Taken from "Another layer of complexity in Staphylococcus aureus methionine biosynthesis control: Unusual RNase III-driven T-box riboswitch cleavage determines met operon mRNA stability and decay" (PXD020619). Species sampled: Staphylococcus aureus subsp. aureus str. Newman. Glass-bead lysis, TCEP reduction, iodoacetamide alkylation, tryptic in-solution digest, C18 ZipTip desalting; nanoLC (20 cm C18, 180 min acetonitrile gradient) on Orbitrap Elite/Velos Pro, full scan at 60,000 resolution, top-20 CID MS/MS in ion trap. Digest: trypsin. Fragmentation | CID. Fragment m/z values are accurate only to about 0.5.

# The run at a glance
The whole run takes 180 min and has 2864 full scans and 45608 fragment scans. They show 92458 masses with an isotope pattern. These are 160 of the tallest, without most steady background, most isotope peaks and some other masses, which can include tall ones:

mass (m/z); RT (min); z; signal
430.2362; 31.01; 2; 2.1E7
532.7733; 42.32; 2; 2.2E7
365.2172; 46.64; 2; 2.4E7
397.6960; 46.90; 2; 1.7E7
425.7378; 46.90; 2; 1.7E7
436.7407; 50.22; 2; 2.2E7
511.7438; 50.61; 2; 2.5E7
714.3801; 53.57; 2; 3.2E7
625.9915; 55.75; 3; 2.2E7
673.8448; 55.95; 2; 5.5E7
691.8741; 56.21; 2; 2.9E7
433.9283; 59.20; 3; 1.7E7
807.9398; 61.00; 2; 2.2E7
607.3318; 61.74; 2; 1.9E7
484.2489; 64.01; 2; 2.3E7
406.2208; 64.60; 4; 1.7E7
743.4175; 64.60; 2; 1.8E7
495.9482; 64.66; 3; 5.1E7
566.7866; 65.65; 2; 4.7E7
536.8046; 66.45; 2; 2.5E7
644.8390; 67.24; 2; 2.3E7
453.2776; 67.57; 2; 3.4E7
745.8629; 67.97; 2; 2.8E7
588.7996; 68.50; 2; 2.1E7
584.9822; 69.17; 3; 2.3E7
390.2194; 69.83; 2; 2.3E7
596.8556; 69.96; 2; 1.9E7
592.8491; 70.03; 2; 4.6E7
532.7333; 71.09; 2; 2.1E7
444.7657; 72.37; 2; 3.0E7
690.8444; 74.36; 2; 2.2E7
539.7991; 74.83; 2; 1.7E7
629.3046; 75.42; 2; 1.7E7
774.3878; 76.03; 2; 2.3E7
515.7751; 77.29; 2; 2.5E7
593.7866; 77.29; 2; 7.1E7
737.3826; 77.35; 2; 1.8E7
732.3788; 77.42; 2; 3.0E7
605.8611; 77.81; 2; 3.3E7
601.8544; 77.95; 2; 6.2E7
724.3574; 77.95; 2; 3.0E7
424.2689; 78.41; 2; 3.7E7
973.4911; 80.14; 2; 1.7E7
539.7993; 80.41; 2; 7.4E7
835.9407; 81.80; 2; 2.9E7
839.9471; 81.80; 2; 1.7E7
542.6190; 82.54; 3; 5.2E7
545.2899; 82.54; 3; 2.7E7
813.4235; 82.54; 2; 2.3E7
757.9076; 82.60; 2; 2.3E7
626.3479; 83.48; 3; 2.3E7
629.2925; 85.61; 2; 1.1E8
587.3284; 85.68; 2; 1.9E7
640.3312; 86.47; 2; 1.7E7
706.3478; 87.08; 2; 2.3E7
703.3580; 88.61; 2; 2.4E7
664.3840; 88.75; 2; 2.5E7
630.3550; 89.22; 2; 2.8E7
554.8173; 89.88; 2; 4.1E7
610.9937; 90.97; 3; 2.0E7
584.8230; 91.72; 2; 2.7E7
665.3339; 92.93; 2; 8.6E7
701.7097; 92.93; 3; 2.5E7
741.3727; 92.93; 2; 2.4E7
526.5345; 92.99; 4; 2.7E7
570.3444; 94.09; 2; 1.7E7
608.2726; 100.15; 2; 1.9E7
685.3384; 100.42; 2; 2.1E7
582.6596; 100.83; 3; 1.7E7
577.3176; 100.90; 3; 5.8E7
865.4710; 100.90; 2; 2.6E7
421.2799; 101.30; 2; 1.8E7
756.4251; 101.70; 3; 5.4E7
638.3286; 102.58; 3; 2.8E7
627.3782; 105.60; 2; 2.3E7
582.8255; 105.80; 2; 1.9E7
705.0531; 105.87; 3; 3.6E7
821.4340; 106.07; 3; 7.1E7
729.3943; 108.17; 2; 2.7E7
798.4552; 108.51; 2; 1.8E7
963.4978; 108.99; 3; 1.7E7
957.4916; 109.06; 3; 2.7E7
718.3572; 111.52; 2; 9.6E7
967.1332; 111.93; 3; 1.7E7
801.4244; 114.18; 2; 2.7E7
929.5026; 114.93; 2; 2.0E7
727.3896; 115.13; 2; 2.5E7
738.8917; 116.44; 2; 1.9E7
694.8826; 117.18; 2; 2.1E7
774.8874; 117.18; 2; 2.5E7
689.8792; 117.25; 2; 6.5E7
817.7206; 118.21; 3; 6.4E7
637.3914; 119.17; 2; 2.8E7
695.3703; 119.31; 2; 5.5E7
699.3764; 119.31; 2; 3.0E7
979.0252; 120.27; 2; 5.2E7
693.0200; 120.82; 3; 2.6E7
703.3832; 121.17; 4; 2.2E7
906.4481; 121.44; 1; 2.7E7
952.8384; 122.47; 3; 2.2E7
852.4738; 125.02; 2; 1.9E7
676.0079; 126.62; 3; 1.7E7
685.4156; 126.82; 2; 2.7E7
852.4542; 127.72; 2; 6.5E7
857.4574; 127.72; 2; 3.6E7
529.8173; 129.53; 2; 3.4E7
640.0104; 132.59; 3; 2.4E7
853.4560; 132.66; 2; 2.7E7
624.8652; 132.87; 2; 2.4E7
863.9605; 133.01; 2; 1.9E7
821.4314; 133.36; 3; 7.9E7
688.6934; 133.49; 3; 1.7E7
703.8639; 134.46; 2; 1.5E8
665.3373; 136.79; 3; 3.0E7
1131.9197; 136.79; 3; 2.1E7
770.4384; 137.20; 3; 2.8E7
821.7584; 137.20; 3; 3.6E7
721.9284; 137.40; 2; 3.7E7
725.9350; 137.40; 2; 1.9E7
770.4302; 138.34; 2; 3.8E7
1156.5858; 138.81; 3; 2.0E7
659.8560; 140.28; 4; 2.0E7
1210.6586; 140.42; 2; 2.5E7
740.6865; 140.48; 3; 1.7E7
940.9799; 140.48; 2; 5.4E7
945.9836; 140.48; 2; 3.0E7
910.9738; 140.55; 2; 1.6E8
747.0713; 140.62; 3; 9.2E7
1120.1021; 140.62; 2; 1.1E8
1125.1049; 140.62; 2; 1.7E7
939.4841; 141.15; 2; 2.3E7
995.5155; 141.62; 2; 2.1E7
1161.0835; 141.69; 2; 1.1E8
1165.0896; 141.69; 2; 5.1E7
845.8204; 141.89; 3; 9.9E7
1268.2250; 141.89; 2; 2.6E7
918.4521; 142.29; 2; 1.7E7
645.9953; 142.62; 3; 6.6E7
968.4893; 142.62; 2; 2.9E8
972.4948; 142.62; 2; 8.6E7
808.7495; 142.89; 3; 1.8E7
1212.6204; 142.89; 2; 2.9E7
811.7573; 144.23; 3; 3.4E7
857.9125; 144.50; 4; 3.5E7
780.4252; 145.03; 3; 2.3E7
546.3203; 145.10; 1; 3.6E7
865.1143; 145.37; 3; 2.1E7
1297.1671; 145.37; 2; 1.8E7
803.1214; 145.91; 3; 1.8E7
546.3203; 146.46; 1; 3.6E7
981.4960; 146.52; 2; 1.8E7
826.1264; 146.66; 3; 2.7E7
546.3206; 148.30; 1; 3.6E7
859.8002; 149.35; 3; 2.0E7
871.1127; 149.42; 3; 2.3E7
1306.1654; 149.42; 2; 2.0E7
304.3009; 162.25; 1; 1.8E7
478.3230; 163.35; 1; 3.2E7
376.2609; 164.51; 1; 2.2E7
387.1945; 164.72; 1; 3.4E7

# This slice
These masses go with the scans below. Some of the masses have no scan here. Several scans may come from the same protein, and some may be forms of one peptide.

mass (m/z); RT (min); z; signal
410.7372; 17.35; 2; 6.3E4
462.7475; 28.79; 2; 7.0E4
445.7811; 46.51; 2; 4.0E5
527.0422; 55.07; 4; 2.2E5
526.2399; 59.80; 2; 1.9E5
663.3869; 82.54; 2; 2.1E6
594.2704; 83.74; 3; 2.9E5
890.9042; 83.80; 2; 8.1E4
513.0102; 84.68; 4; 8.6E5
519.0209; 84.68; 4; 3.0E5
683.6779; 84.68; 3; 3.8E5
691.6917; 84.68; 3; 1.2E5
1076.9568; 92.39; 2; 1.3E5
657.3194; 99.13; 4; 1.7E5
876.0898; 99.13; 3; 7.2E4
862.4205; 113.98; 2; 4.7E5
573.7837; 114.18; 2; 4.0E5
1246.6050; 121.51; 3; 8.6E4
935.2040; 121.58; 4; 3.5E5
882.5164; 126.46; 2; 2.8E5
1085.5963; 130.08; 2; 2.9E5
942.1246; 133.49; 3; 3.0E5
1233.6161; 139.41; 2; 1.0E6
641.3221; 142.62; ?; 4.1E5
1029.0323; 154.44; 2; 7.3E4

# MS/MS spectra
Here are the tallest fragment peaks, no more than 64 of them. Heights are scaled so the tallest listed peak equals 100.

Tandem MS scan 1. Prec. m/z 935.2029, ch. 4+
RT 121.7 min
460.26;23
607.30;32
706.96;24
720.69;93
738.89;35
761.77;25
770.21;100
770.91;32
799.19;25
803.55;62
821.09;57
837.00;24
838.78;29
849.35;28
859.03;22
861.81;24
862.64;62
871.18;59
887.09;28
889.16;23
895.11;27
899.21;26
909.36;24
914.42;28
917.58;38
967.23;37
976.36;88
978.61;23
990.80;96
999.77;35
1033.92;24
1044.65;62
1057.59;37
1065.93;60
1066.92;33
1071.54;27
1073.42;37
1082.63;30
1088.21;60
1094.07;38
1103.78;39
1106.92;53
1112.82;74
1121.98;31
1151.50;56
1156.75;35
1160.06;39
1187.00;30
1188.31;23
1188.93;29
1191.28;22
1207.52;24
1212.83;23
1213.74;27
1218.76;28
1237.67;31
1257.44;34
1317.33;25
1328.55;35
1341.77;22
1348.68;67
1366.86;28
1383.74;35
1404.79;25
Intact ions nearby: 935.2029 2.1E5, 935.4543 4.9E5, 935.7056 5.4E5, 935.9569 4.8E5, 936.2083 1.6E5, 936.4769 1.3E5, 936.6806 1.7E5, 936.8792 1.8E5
What it could be: {"LIHGGHTTDDYTGAVTTPIYQTSTYLQDDIGDLR": "90%"}
From: Cystathionine gamma-synthase (metB, A0A0H3K724)
Ions assigned: 460.26 -> y4 | 770.21 -> b15++ | 803.55 -> y7 | 861.81 -> b17-H2O++ | 871.18 -> b17++ | 914.42 -> b9-H2O or y8-NH3 | 976.36 -> b19++ | 999.77 -> y17++ | 1044.65 -> y9 | 1057.59 -> b20++ | 1112.82 -> b31+++ or b21-H2O++ | 1121.98 -> b21++ | 1188.93 -> b33+++ | 1207.52 -> y10

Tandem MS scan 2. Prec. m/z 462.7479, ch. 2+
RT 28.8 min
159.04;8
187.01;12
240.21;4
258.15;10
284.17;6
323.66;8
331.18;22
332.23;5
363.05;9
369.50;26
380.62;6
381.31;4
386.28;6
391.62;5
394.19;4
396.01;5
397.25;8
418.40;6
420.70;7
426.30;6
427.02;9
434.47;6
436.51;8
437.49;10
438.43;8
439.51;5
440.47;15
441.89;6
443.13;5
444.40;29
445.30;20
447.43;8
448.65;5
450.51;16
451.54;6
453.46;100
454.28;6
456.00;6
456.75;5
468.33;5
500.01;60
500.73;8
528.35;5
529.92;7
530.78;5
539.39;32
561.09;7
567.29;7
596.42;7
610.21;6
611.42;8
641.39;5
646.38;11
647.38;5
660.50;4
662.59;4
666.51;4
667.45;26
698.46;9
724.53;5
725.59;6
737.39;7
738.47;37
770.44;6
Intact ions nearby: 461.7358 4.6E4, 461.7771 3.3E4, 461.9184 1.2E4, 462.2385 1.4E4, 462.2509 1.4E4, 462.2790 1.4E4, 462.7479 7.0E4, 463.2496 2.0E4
What it could be: {"DAAQAAIEK[Label:13C(6)15N(2)]": "99%"}
From: Uncharacterized protein SAV1226 (SAV1226, Q99UP2)
Ions assigned: 159.04 -> a2 | 187.01 -> b2 | 240.21 -> b3-H2O | 258.15 -> b3 | 284.17 -> y2 | 386.28 -> b4 | 397.25 -> y3 | 453.46 -> prec-H2O++ | 468.33 -> y4 | 528.35 -> b6 | 539.39 -> y5 | 641.39 -> b7 | 667.45 -> y6 | 738.47 -> y7 | 770.44 -> b8

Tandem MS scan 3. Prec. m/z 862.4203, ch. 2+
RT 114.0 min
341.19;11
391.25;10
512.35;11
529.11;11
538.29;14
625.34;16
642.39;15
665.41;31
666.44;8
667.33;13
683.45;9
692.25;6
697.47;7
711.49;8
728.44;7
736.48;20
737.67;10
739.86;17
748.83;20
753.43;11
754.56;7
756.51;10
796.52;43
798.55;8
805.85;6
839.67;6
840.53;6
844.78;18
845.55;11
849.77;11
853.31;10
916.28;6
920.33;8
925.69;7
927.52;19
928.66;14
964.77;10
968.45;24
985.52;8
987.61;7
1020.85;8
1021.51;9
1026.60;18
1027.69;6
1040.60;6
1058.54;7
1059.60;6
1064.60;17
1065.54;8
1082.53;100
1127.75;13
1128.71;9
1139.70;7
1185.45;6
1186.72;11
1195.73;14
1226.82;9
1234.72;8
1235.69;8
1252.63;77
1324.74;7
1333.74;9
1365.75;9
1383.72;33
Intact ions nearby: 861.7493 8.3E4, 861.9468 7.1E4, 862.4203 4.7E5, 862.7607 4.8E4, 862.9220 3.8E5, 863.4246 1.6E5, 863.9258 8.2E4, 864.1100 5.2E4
What it could be: {"LNIMGINTAEEFSER": "99%"}
From: HPr kinase/phosphorylase (hprK, A6QF68)
Ions assigned: 341.19 -> b3 | 391.25 -> y3 | 512.35 -> b5-NH3 | 529.11 -> b5 | 538.29 -> y4 | 625.34 -> b6-NH3 | 642.39 -> b6 | 667.33 -> y5 | 728.44 -> a7 | 748.83 -> y13++ | 756.51 -> b7 | 796.52 -> y6 | 805.85 -> y14++ | 839.67 -> b8-H2O | 853.31 -> prec-H2O++ | 968.45 -> y8 | 1040.60 -> b10-NH3 | 1064.60 -> y9-H2O | 1082.53 -> y9 | 1186.72 -> b11 | 1195.73 -> y10 | 1234.72 -> y11-H2O | 1252.63 -> y11 | 1333.74 -> b12 | 1365.75 -> y12-H2O | 1383.72 -> y12

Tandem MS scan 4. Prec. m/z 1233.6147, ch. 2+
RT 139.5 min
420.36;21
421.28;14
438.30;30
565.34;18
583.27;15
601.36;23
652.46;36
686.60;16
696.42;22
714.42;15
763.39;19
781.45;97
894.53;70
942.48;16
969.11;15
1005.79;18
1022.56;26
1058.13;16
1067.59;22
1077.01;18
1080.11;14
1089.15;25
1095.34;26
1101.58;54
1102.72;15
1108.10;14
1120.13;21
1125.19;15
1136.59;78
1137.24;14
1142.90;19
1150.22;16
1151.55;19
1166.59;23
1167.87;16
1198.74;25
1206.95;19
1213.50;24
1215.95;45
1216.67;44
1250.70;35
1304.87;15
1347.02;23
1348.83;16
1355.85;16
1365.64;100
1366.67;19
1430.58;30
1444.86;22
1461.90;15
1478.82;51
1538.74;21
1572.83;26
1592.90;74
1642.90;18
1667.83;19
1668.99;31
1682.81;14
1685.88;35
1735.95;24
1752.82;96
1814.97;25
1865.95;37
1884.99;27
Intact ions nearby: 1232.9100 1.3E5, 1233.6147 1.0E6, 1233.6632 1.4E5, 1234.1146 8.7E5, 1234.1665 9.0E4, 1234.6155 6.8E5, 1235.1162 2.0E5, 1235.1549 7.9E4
What it could be: {"SLLSEAIC[Carbamidomethyl]NLDNNQIETLQYK": "99%"}
From: Glutamyl-aminopeptidase (NWMN_1638, A0A0H3KH34)
Ions assigned: 420.36 -> y3-H2O | 438.30 -> y3 | 583.27 -> b6-H2O | 601.36 -> b6 | 652.46 -> y5 | 696.42 -> b7-H2O | 714.42 -> b7 | 763.39 -> y6-H2O | 781.45 -> y6 | 894.53 -> y7 | 969.11 -> y16++ | 1022.56 -> y8 | 1077.01 -> y18++ | 1101.58 -> b10 | 1102.72 -> b10 isotope | 1136.59 -> y9 | 1216.67 -> b11 | 1250.70 -> y10 | 1365.64 -> y11 | 1366.67 -> y11 isotope | 1444.86 -> b13 | 1478.82 -> y12 | 1572.83 -> b14 | 1592.90 -> y13 | 1667.83 -> b15-H2O | 1685.88 -> b15 | 1735.95 -> y14-NH3 | 1752.82 -> y14 | 1814.97 -> b16 | 1865.95 -> y15

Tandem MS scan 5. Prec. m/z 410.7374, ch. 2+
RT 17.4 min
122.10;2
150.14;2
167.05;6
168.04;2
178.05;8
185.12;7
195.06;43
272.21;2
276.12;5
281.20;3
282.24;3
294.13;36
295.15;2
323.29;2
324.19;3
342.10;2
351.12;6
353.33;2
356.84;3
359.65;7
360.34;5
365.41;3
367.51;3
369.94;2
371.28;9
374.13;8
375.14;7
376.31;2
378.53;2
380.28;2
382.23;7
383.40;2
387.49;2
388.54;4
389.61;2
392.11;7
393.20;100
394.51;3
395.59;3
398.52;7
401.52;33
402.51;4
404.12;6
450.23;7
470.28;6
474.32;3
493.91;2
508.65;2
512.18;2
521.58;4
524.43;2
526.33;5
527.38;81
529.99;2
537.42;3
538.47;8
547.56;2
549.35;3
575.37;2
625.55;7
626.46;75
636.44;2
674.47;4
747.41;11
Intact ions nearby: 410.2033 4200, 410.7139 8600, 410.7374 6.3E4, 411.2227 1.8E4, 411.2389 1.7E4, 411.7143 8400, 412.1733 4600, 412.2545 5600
What it could be: {"ALGERFK": "45%", "SPSRVFK": "10%", "something unlisted": "45%"}
The fragments do not clearly separate these candidates.
Ions assigned for the leading candidate: 167.05 -> b2-H2O | 185.12 -> b2 | 276.12 -> y2-H2O | 294.13 -> y2 | 371.28 -> b4 | 401.52 -> prec-H2O++ | 450.23 -> y3 | 527.38 -> b5 | 636.44 -> y5 | 674.47 -> b6

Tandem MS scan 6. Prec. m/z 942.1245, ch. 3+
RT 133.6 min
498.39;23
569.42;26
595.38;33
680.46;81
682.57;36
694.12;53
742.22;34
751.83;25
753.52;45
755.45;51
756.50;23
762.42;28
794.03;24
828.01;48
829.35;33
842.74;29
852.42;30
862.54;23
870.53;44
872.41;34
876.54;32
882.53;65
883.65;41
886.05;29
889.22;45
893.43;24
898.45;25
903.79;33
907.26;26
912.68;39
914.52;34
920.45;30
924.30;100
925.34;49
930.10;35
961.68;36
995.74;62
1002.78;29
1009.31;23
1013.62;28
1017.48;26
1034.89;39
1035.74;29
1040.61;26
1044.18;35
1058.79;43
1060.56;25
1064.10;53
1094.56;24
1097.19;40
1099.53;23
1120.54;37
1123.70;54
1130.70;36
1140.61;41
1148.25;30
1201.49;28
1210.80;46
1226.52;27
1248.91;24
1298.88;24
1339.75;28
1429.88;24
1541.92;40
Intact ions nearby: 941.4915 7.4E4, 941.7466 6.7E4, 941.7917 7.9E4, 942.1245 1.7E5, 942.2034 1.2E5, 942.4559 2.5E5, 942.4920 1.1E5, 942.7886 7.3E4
What it could be: no peptide assigned

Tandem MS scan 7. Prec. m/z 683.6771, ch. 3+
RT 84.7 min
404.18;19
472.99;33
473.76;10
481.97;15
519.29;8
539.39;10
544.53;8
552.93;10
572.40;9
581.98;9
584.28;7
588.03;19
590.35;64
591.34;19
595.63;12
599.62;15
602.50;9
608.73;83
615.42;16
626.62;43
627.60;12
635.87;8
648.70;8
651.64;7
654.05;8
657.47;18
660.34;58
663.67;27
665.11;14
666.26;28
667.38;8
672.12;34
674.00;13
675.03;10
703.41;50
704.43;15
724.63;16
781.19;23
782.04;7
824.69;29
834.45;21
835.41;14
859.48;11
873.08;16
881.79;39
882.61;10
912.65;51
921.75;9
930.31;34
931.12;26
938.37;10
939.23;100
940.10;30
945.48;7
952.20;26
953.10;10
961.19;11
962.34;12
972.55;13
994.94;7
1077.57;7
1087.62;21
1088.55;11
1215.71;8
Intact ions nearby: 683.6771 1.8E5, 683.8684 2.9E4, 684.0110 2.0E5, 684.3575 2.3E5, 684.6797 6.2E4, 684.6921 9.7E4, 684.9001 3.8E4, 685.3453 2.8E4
What it could be: {"ATDNSIKEIDQMIADKEK": "99%"}
From: Ribosome-recycling factor (frr, A6QGF9)
Ions assigned: 404.18 -> y3 | 481.97 -> y8++ | 519.29 -> y4 | 539.39 -> y9++ | 584.28 -> b6-H2O | 590.35 -> y5 | 591.34 -> y5 isotope | 608.73 -> b11++ | 626.62 -> y16+++ | 660.34 -> y11++ or y17+++ | 674.00 -> b12++ | 703.41 -> y6 | 704.43 -> y6 isotope | 724.63 -> y12++ | 781.19 -> y13++ | 824.69 -> y14++ | 834.45 -> y7 | 835.41 -> y7 isotope | 859.48 -> b8 | 881.79 -> y15++ | 939.23 -> y16++ | 945.48 -> y8-NH3 | 952.20 -> b17++ | 972.55 -> b9 | 1077.57 -> y9 | 1087.62 -> b10 | 1088.55 -> b10 isotope | 1215.71 -> b11

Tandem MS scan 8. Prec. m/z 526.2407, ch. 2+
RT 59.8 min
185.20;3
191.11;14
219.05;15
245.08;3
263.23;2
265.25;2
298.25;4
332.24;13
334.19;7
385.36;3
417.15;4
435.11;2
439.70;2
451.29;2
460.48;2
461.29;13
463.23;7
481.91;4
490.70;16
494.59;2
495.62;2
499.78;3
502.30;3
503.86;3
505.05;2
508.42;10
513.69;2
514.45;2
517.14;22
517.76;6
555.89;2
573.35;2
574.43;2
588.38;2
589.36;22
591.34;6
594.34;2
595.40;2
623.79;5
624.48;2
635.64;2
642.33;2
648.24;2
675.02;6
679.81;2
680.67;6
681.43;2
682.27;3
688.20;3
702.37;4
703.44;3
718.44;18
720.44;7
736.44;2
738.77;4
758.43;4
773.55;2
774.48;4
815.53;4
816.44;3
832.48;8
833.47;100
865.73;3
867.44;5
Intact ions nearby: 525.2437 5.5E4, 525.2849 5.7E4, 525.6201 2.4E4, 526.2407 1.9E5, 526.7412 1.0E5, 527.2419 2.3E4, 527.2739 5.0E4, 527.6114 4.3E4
What it could be: {"AFDEQEFR[Label:13C(6)15N(4)]": "99%"}
From: Uncharacterized protein SAV1226 (SAV1226, Q99UP2)
Ions assigned: 185.20 -> y1 | 191.11 -> a2 | 219.05 -> b2 | 332.24 -> y2 | 334.19 -> b3 | 461.29 -> y3 | 463.23 -> b4 | 490.70 -> y7++ | 517.14 -> prec-H2O++ | 589.36 -> y4 | 591.34 -> b5 | 702.37 -> b6-H2O | 718.44 -> y5 | 720.44 -> b6 | 833.47 -> y6 | 867.44 -> b7

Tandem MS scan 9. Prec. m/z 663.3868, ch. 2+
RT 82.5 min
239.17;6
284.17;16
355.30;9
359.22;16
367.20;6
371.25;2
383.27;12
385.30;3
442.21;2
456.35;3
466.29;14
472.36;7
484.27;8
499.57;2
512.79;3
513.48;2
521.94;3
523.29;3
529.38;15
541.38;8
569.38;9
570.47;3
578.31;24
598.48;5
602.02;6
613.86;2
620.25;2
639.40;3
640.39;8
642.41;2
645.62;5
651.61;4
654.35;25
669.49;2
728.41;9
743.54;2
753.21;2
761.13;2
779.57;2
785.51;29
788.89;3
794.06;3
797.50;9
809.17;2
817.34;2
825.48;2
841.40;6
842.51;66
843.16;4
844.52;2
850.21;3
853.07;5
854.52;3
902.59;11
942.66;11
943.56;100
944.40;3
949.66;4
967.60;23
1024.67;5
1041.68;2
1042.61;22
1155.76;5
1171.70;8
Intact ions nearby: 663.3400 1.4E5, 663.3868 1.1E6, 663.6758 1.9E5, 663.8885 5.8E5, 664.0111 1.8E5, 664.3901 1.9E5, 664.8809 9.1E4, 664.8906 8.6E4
What it could be: {"VALVTGGAQGIGFK[Label:13C(6)15N(2)]": "99%"}
From: Diacetyl reductase [(S)-acetoin forming] (butA, P66775)
Ions assigned: 284.17 -> b3 | 355.30 -> a4 | 359.22 -> y3 | 383.27 -> b4 | 456.35 -> a5 | 466.29 -> b5-H2O | 472.36 -> y4 | 484.27 -> b5 | 521.94 -> y11++ | 523.29 -> b6-H2O | 529.38 -> y5 | 541.38 -> b6 | 569.38 -> y12-H2O++ | 578.31 -> y12++ | 598.48 -> b7 | 639.40 -> y6-H2O | 640.39 -> y6-NH3 | 654.35 -> prec-H2O++ | 669.49 -> b8 | 728.41 -> y7 | 779.57 -> b9-H2O | 785.51 -> y8 | 797.50 -> b9 | 825.48 -> y9-NH3 | 842.51 -> y9 | 854.52 -> b10 | 943.56 -> y10 | 944.40 -> y10 isotope | 949.66 -> b11-H2O | 967.60 -> b11 | 1042.61 -> y11 | 1155.76 -> y12 | 1171.70 -> b13

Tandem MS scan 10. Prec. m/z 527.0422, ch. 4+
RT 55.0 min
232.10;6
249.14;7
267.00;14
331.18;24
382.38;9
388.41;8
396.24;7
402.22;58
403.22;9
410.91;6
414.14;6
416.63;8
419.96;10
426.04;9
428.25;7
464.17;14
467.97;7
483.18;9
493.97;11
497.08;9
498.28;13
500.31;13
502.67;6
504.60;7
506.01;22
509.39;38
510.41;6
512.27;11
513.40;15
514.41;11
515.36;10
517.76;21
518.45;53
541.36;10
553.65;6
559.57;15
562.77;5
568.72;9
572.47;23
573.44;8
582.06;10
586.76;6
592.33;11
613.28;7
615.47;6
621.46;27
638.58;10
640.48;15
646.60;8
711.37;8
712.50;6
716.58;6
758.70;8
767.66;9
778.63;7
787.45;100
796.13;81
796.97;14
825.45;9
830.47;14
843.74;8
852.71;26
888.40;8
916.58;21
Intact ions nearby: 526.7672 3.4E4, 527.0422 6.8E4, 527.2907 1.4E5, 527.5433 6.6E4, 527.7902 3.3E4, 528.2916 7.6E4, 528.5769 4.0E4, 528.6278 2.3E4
What it could be: {"DKAAKPELAHTLNGSGLAVGR": "99%"}
From: Serine--tRNA ligase (serS, A6QD48)
Ions assigned: 232.10 -> y2 | 331.18 -> y3 | 402.22 -> y4 | 403.22 -> y4 isotope | 498.28 -> y5-NH3 | 512.27 -> b15+++ | 515.36 -> y5 | 572.47 -> y6 | 573.44 -> y6 isotope | 582.06 -> b11++ | 638.58 -> b12++ | 767.66 -> b15++ | 796.13 -> b16++ | 825.45 -> a8 | 830.47 -> y9 | 852.71 -> b17++

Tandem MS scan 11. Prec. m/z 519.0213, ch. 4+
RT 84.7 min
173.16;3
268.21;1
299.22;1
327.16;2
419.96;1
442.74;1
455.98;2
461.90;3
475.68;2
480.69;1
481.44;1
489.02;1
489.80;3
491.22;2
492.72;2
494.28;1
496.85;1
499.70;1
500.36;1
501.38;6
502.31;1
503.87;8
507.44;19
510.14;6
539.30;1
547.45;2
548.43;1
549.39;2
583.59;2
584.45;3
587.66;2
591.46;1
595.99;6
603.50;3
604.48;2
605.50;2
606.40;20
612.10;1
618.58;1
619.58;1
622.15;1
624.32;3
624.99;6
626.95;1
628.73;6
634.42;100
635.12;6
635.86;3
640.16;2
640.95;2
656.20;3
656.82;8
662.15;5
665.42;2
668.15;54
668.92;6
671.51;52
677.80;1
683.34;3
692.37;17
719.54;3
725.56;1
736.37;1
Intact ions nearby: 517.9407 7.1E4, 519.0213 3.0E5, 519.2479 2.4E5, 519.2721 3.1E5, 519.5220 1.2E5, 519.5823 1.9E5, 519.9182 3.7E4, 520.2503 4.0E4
What it could be: {"ATDNSIK[Label:13C(6)15N(2)]EIDQMIADK[Label:13C(6)15N(2)]EK[Label:13C(6)15N(2)]": "99%"}
From: Ribosome-recycling factor (frr, A6QGF9)
Ions assigned: 173.16 -> b2 | 606.40 -> y5 | 634.42 -> y16+++ | 668.15 -> y17+++ or y11++ | 719.54 -> y6

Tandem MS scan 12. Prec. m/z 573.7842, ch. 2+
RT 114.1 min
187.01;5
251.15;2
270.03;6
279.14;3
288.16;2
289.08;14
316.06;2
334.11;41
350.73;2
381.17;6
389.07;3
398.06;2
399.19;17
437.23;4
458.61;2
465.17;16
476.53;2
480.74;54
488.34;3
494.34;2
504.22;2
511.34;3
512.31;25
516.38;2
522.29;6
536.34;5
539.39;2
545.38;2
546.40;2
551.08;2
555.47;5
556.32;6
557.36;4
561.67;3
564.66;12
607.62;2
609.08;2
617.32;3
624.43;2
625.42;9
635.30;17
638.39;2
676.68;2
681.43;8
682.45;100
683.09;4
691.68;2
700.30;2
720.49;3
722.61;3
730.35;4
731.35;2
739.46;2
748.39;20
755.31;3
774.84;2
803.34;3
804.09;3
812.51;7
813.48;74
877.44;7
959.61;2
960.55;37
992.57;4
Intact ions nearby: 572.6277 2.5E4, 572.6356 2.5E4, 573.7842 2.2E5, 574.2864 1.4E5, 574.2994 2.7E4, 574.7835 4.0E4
What it could be: {"DAFMGLIEDK[Label:13C(6)15N(2)]": "99%"}
From: Uncharacterized protein SAV1226 (SAV1226, Q99UP2)
Ions assigned: 187.01 -> b2 | 270.03 -> y2 | 316.06 -> b3-H2O | 334.11 -> b3 | 381.17 -> y3-H2O | 399.19 -> y3 | 437.23 -> a4 | 465.17 -> b4 | 480.74 -> y8++ | 494.34 -> y4-H2O | 504.22 -> b5-H2O | 512.31 -> y4 | 522.29 -> b5 | 564.66 -> prec-H2O++ | 617.32 -> b6-H2O | 625.42 -> y5 | 635.30 -> b6 | 682.45 -> y6 | 730.35 -> b7-H2O | 748.39 -> b7 | 813.48 -> y7 | 877.44 -> b8 | 960.55 -> y8 | 992.57 -> b9

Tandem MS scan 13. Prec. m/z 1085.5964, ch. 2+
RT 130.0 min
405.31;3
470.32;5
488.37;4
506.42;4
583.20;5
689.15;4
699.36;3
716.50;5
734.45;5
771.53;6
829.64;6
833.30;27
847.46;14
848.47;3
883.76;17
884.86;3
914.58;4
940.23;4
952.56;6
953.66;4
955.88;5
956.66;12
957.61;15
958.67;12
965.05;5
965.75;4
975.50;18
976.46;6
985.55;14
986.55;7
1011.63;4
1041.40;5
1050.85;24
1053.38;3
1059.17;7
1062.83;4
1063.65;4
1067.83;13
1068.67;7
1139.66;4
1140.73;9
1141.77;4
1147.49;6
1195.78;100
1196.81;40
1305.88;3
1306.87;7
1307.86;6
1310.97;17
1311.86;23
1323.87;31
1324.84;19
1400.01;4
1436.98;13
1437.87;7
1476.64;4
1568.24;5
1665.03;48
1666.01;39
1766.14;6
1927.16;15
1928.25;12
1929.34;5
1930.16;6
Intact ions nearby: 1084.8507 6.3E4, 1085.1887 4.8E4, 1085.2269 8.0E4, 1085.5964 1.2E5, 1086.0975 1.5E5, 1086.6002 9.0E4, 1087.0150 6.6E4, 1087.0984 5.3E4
What it could be: {"IQYTPMLQPITIEGELVPK": "99%"}
From: 3-phosphoshikimate 1-carboxyvinyltransferase (aroA, A6QH15)
Ions assigned: 405.31 -> b3 | 488.37 -> b4-H2O | 506.42 -> b4 | 716.50 -> b6-H2O | 734.45 -> b6 | 771.53 -> y7 | 829.64 -> b7-H2O | 833.30 -> y15++ | 847.46 -> b7 | 848.47 -> b7 isotope | 883.76 -> y16++ | 957.61 -> b8-H2O | 965.05 -> y17++ | 975.50 -> b8 | 976.46 -> b8 isotope | 985.55 -> y9 | 986.55 -> y9 isotope | 1195.78 -> y11 | 1196.81 -> y11 isotope | 1305.88 -> y12-H2O | 1306.87 -> y12-NH3 | 1307.86 -> y12-NH3 isotope | 1323.87 -> y12 | 1324.84 -> y12 isotope | 1436.98 -> y13 | 1437.87 -> y13 isotope | 1665.03 -> y15 | 1666.01 -> y15 isotope | 1766.14 -> y16 | 1927.16 -> b17 | 1928.25 -> b17 isotope

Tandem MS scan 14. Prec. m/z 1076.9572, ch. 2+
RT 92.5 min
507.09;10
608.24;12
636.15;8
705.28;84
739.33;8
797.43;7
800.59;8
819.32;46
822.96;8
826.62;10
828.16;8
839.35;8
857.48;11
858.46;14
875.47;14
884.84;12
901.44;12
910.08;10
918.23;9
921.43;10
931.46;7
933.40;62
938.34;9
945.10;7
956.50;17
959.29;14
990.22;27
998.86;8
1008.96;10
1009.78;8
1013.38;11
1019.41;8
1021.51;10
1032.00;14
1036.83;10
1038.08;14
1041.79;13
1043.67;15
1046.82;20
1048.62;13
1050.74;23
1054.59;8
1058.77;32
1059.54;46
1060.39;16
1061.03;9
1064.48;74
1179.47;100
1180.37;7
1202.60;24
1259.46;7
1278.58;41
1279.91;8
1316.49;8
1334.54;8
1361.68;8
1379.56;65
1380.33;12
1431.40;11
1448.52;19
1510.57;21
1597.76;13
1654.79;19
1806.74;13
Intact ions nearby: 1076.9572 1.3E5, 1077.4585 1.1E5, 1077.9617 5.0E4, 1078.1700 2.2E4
What it could be: {"GVLDNGSMTVDMNNPTC[Carbamidomethyl]GDR": "99%"}
From: Nitrogen fixation protein NifU homolog (nifU, A0A0H3K7P3)
Ions assigned: 507.09 -> y4 | 608.24 -> y5 | 705.28 -> y6 | 819.32 -> y7 | 828.16 -> y15++ | 857.48 -> b9-H2O | 858.46 -> b9-NH3 | 875.47 -> b9 | 884.84 -> y16++ | 933.40 -> y8 | 956.50 -> b10-H2O | 998.86 -> y18++ | 1048.62 -> y19++ | 1064.48 -> y9 | 1179.47 -> y10 | 1180.37 -> y10 isotope | 1202.60 -> b12-H2O | 1278.58 -> y11 | 1316.49 -> b13-H2O | 1334.54 -> b13 | 1361.68 -> y12-H2O | 1379.56 -> y12 | 1448.52 -> b14 | 1510.57 -> y13 | 1597.76 -> y14 | 1654.79 -> y15 | 1806.74 -> b17

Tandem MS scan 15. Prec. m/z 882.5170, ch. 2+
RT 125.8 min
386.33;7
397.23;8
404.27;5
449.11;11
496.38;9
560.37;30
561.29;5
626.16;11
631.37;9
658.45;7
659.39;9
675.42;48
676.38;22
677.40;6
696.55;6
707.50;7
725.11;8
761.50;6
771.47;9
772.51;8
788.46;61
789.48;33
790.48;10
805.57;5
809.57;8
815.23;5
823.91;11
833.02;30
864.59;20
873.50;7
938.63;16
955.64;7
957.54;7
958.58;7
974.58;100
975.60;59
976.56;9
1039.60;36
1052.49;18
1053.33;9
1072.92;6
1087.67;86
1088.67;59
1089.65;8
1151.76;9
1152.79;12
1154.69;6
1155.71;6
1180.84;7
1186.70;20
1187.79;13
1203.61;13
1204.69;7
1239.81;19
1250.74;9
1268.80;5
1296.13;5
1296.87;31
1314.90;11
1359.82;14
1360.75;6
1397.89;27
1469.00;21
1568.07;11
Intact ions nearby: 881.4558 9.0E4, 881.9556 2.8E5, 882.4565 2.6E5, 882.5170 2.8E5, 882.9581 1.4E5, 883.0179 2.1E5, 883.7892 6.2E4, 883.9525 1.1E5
What it could be: no confident match

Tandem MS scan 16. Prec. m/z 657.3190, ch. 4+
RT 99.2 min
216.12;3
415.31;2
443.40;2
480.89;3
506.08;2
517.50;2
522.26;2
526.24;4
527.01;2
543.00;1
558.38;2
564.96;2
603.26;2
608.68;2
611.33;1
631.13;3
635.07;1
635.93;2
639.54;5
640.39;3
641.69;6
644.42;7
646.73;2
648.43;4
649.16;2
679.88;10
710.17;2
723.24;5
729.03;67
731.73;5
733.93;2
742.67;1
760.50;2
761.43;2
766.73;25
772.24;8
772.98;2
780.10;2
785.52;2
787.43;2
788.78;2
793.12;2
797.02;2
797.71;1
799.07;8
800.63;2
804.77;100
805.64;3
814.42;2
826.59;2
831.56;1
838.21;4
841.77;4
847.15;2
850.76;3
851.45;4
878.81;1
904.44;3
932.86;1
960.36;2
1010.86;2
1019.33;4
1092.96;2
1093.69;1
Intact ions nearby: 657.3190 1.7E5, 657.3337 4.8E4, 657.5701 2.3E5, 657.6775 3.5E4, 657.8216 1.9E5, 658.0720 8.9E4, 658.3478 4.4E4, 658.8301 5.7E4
What it could be: {"SQNIFTEDVANKLDEHNIYYGR": "99%"}
From: Uncharacterized protein (NWMN_1721, A0A0H3K982)
Ions assigned: 216.12 -> b2 | 558.38 -> y4 | 679.88 -> y17+++ | 729.03 -> y18+++ | 761.43 -> y12++ | 766.73 -> y19+++ | 785.52 -> y6 | 797.02 -> y13++ | 804.77 -> y20+++ | 1019.33 -> y17++

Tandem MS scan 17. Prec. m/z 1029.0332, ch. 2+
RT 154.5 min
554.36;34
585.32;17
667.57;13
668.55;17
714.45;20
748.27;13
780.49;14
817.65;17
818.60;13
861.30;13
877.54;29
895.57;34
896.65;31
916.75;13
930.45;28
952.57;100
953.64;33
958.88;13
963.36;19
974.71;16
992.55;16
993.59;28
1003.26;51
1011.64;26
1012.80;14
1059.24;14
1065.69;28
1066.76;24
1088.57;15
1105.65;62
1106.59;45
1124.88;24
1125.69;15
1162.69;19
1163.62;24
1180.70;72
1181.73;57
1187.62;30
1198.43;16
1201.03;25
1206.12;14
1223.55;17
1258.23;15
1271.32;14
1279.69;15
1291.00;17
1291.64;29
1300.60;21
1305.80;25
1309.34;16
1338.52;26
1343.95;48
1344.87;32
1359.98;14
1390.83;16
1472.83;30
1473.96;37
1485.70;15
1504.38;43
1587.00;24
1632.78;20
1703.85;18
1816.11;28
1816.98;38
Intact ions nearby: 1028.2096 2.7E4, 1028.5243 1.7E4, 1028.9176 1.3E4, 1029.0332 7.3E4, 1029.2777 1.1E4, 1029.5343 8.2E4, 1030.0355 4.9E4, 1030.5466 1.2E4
What it could be: {"DLQDIEYDLGDLLQAISK[Label:13C(6)15N(2)]": "99%"}
From: tRNA-2-methylthio-N(6)-dimethylallyladenosine synthase (miaB, A6QGJ1)
Ions assigned: 554.36 -> y5 | 585.32 -> b5 | 667.57 -> y6 | 714.45 -> b6 | 780.49 -> y7 | 877.54 -> b7 or y8-H2O | 895.57 -> y8 | 952.57 -> y9 | 953.64 -> y9 isotope | 992.55 -> b8 | 1065.69 -> y10 | 1066.76 -> y10 isotope | 1088.57 -> b9-NH3 | 1105.65 -> b9 | 1106.59 -> b9 isotope | 1162.69 -> y11-H2O or b10 | 1180.70 -> y11 | 1181.73 -> y11 isotope | 1343.95 -> y12 | 1344.87 -> y12 isotope | 1390.83 -> b12 | 1472.83 -> y13 | 1485.70 -> b13-H2O

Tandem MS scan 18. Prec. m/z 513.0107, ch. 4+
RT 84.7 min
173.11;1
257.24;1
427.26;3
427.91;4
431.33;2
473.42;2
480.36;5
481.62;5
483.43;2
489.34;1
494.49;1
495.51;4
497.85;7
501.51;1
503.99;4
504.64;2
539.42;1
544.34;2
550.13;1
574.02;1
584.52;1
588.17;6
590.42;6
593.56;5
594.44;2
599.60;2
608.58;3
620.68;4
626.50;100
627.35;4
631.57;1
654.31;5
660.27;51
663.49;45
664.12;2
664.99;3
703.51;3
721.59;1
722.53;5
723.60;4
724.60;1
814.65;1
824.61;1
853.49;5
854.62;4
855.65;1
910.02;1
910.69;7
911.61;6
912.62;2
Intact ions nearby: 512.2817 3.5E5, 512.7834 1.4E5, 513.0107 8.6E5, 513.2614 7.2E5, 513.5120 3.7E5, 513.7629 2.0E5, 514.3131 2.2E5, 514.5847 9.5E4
The same neutral mass as scan 7, in a different charge state and at about the same time. The peaks in common include that scan's b11++, y5, y6 and y16+++.
What it could be: {"ATDNSIKEIDQMIADKEK": "99%"}
From: Ribosome-recycling factor (frr, A6QGF9)
Ions assigned: 588.17 -> y15+++ | 590.42 -> y5 | 608.58 -> b11++ | 626.50 -> y16+++ | 660.27 -> y11++ or y17+++ | 703.51 -> y6

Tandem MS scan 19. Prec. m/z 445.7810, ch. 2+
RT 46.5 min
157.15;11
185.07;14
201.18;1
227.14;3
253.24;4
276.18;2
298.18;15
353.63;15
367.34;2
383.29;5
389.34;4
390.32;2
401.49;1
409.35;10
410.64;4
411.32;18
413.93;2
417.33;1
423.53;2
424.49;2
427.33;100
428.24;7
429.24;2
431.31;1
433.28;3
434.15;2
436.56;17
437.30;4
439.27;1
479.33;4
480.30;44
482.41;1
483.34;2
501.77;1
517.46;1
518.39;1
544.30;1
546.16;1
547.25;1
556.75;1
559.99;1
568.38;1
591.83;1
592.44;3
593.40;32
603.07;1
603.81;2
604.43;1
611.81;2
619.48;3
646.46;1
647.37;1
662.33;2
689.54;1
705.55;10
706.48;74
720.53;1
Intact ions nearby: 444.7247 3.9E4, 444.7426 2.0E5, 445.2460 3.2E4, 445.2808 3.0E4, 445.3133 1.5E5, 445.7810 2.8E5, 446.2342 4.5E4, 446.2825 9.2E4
What it could be: {"AIILPNNK[Label:13C(6)15N(2)]": "99%"}
From: Uncharacterized protein SAV1226 (SAV1226, Q99UP2)
Ions assigned: 157.15 -> a2 | 185.07 -> b2 | 298.18 -> b3 | 353.63 -> y6++ | 383.29 -> y3 | 411.32 -> b4 | 436.56 -> prec-H2O++ | 480.30 -> y4 | 593.40 -> y5 | 706.48 -> y6

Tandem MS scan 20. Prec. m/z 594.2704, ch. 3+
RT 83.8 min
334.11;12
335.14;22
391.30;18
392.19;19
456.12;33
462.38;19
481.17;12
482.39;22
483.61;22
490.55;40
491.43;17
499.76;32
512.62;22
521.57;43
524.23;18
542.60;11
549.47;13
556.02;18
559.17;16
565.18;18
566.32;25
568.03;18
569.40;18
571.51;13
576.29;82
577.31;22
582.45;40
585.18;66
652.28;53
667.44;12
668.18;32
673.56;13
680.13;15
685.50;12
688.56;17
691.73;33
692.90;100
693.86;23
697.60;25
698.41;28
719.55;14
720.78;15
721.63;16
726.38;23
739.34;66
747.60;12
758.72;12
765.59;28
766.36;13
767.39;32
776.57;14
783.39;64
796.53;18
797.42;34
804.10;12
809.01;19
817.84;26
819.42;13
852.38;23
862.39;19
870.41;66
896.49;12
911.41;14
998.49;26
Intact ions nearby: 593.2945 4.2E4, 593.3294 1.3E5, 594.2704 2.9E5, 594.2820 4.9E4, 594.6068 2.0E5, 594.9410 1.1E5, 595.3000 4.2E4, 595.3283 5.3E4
What it could be: {"GHSLGEAMQMSQEFTK": "99%"}
From: Nitrogen fixation protein NifU homolog (nifU, A0A0H3K7P3)
Ions assigned: 392.19 -> b8++ | 456.12 -> b9++ | 499.76 -> y8++ | 521.57 -> b10++ | 524.23 -> y4 | 565.18 -> y9++ or b11++ | 652.28 -> y5 or b7 | 739.34 -> y6 | 767.39 -> b14++ | 783.39 -> b8 | 809.01 -> b15-H2O++ | 817.84 -> b15++ | 852.38 -> y7-H2O | 862.39 -> y15++ | 870.41 -> y7 | 911.41 -> b9 | 998.49 -> y8

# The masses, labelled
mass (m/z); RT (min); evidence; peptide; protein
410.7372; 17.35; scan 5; ALGERFK (only a guess); -
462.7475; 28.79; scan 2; DAAQAAIEK[Label:13C(6)15N(2)]; SAV1226
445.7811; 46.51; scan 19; AIILPNNK[Label:13C(6)15N(2)]; SAV1226
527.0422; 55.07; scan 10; DKAAKPELAHTLNGSGLAVGR; serS
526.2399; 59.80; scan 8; AFDEQEFR[Label:13C(6)15N(4)]; SAV1226
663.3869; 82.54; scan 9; VALVTGGAQGIGFK[Label:13C(6)15N(2)]; butA
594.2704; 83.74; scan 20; GHSLGEAMQMSQEFTK; nifU
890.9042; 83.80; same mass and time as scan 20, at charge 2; GHSLGEAMQMSQEFTK; nifU
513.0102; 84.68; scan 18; ATDNSIKEIDQMIADKEK; frr
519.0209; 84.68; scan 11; ATDNSIK[Label:13C(6)15N(2)]EIDQMIADK[Label:13C(6)15N(2)]EK[Label:13C(6)15N(2)]; frr
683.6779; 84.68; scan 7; ATDNSIKEIDQMIADKEK; frr
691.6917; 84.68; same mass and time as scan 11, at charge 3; ATDNSIK[Label:13C(6)15N(2)]EIDQMIADK[Label:13C(6)15N(2)]EK[Label:13C(6)15N(2)]; frr
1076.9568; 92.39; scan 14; GVLDNGSMTVDMNNPTC[Carbamidomethyl]GDR; nifU
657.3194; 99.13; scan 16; SQNIFTEDVANKLDEHNIYYGR; Uncharacterized protein (A0A0H3K982)
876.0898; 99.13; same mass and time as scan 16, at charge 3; SQNIFTEDVANKLDEHNIYYGR; Uncharacterized protein (A0A0H3K982)
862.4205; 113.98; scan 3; LNIMGINTAEEFSER; hprK
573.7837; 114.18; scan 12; DAFMGLIEDK[Label:13C(6)15N(2)]; SAV1226
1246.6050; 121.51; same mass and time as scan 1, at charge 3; LIHGGHTTDDYTGAVTTPIYQTSTYLQDDIGDLR; metB
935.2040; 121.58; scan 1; LIHGGHTTDDYTGAVTTPIYQTSTYLQDDIGDLR; metB
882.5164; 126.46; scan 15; not assigned; -
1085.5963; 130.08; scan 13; IQYTPMLQPITIEGELVPK; aroA
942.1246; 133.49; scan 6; not assigned; -
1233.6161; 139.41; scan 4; SLLSEAIC[Carbamidomethyl]NLDNNQIETLQYK; Glutamyl-aminopeptidase (A0A0H3KH34)
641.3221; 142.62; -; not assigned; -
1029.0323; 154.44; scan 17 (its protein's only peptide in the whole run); DLQDIEYDLGDLLQAISK[Label:13C(6)15N(2)]; miaB (rests on one peptide)

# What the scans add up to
- Scans 2, 8, 12 and 19: 4 peptides of Uncharacterized protein SAV1226 (SAV1226, Q99UP2). These scans cover residues 138-146, 253-260, 382-389 and 466-475 of its 548 residues.
- Scans 14 and 20: 2 peptides of Nitrogen fixation protein NifU homolog (nifU, A0A0H3K7P3). These scans cover residues 25-44 and 82-97 of its 154 residues.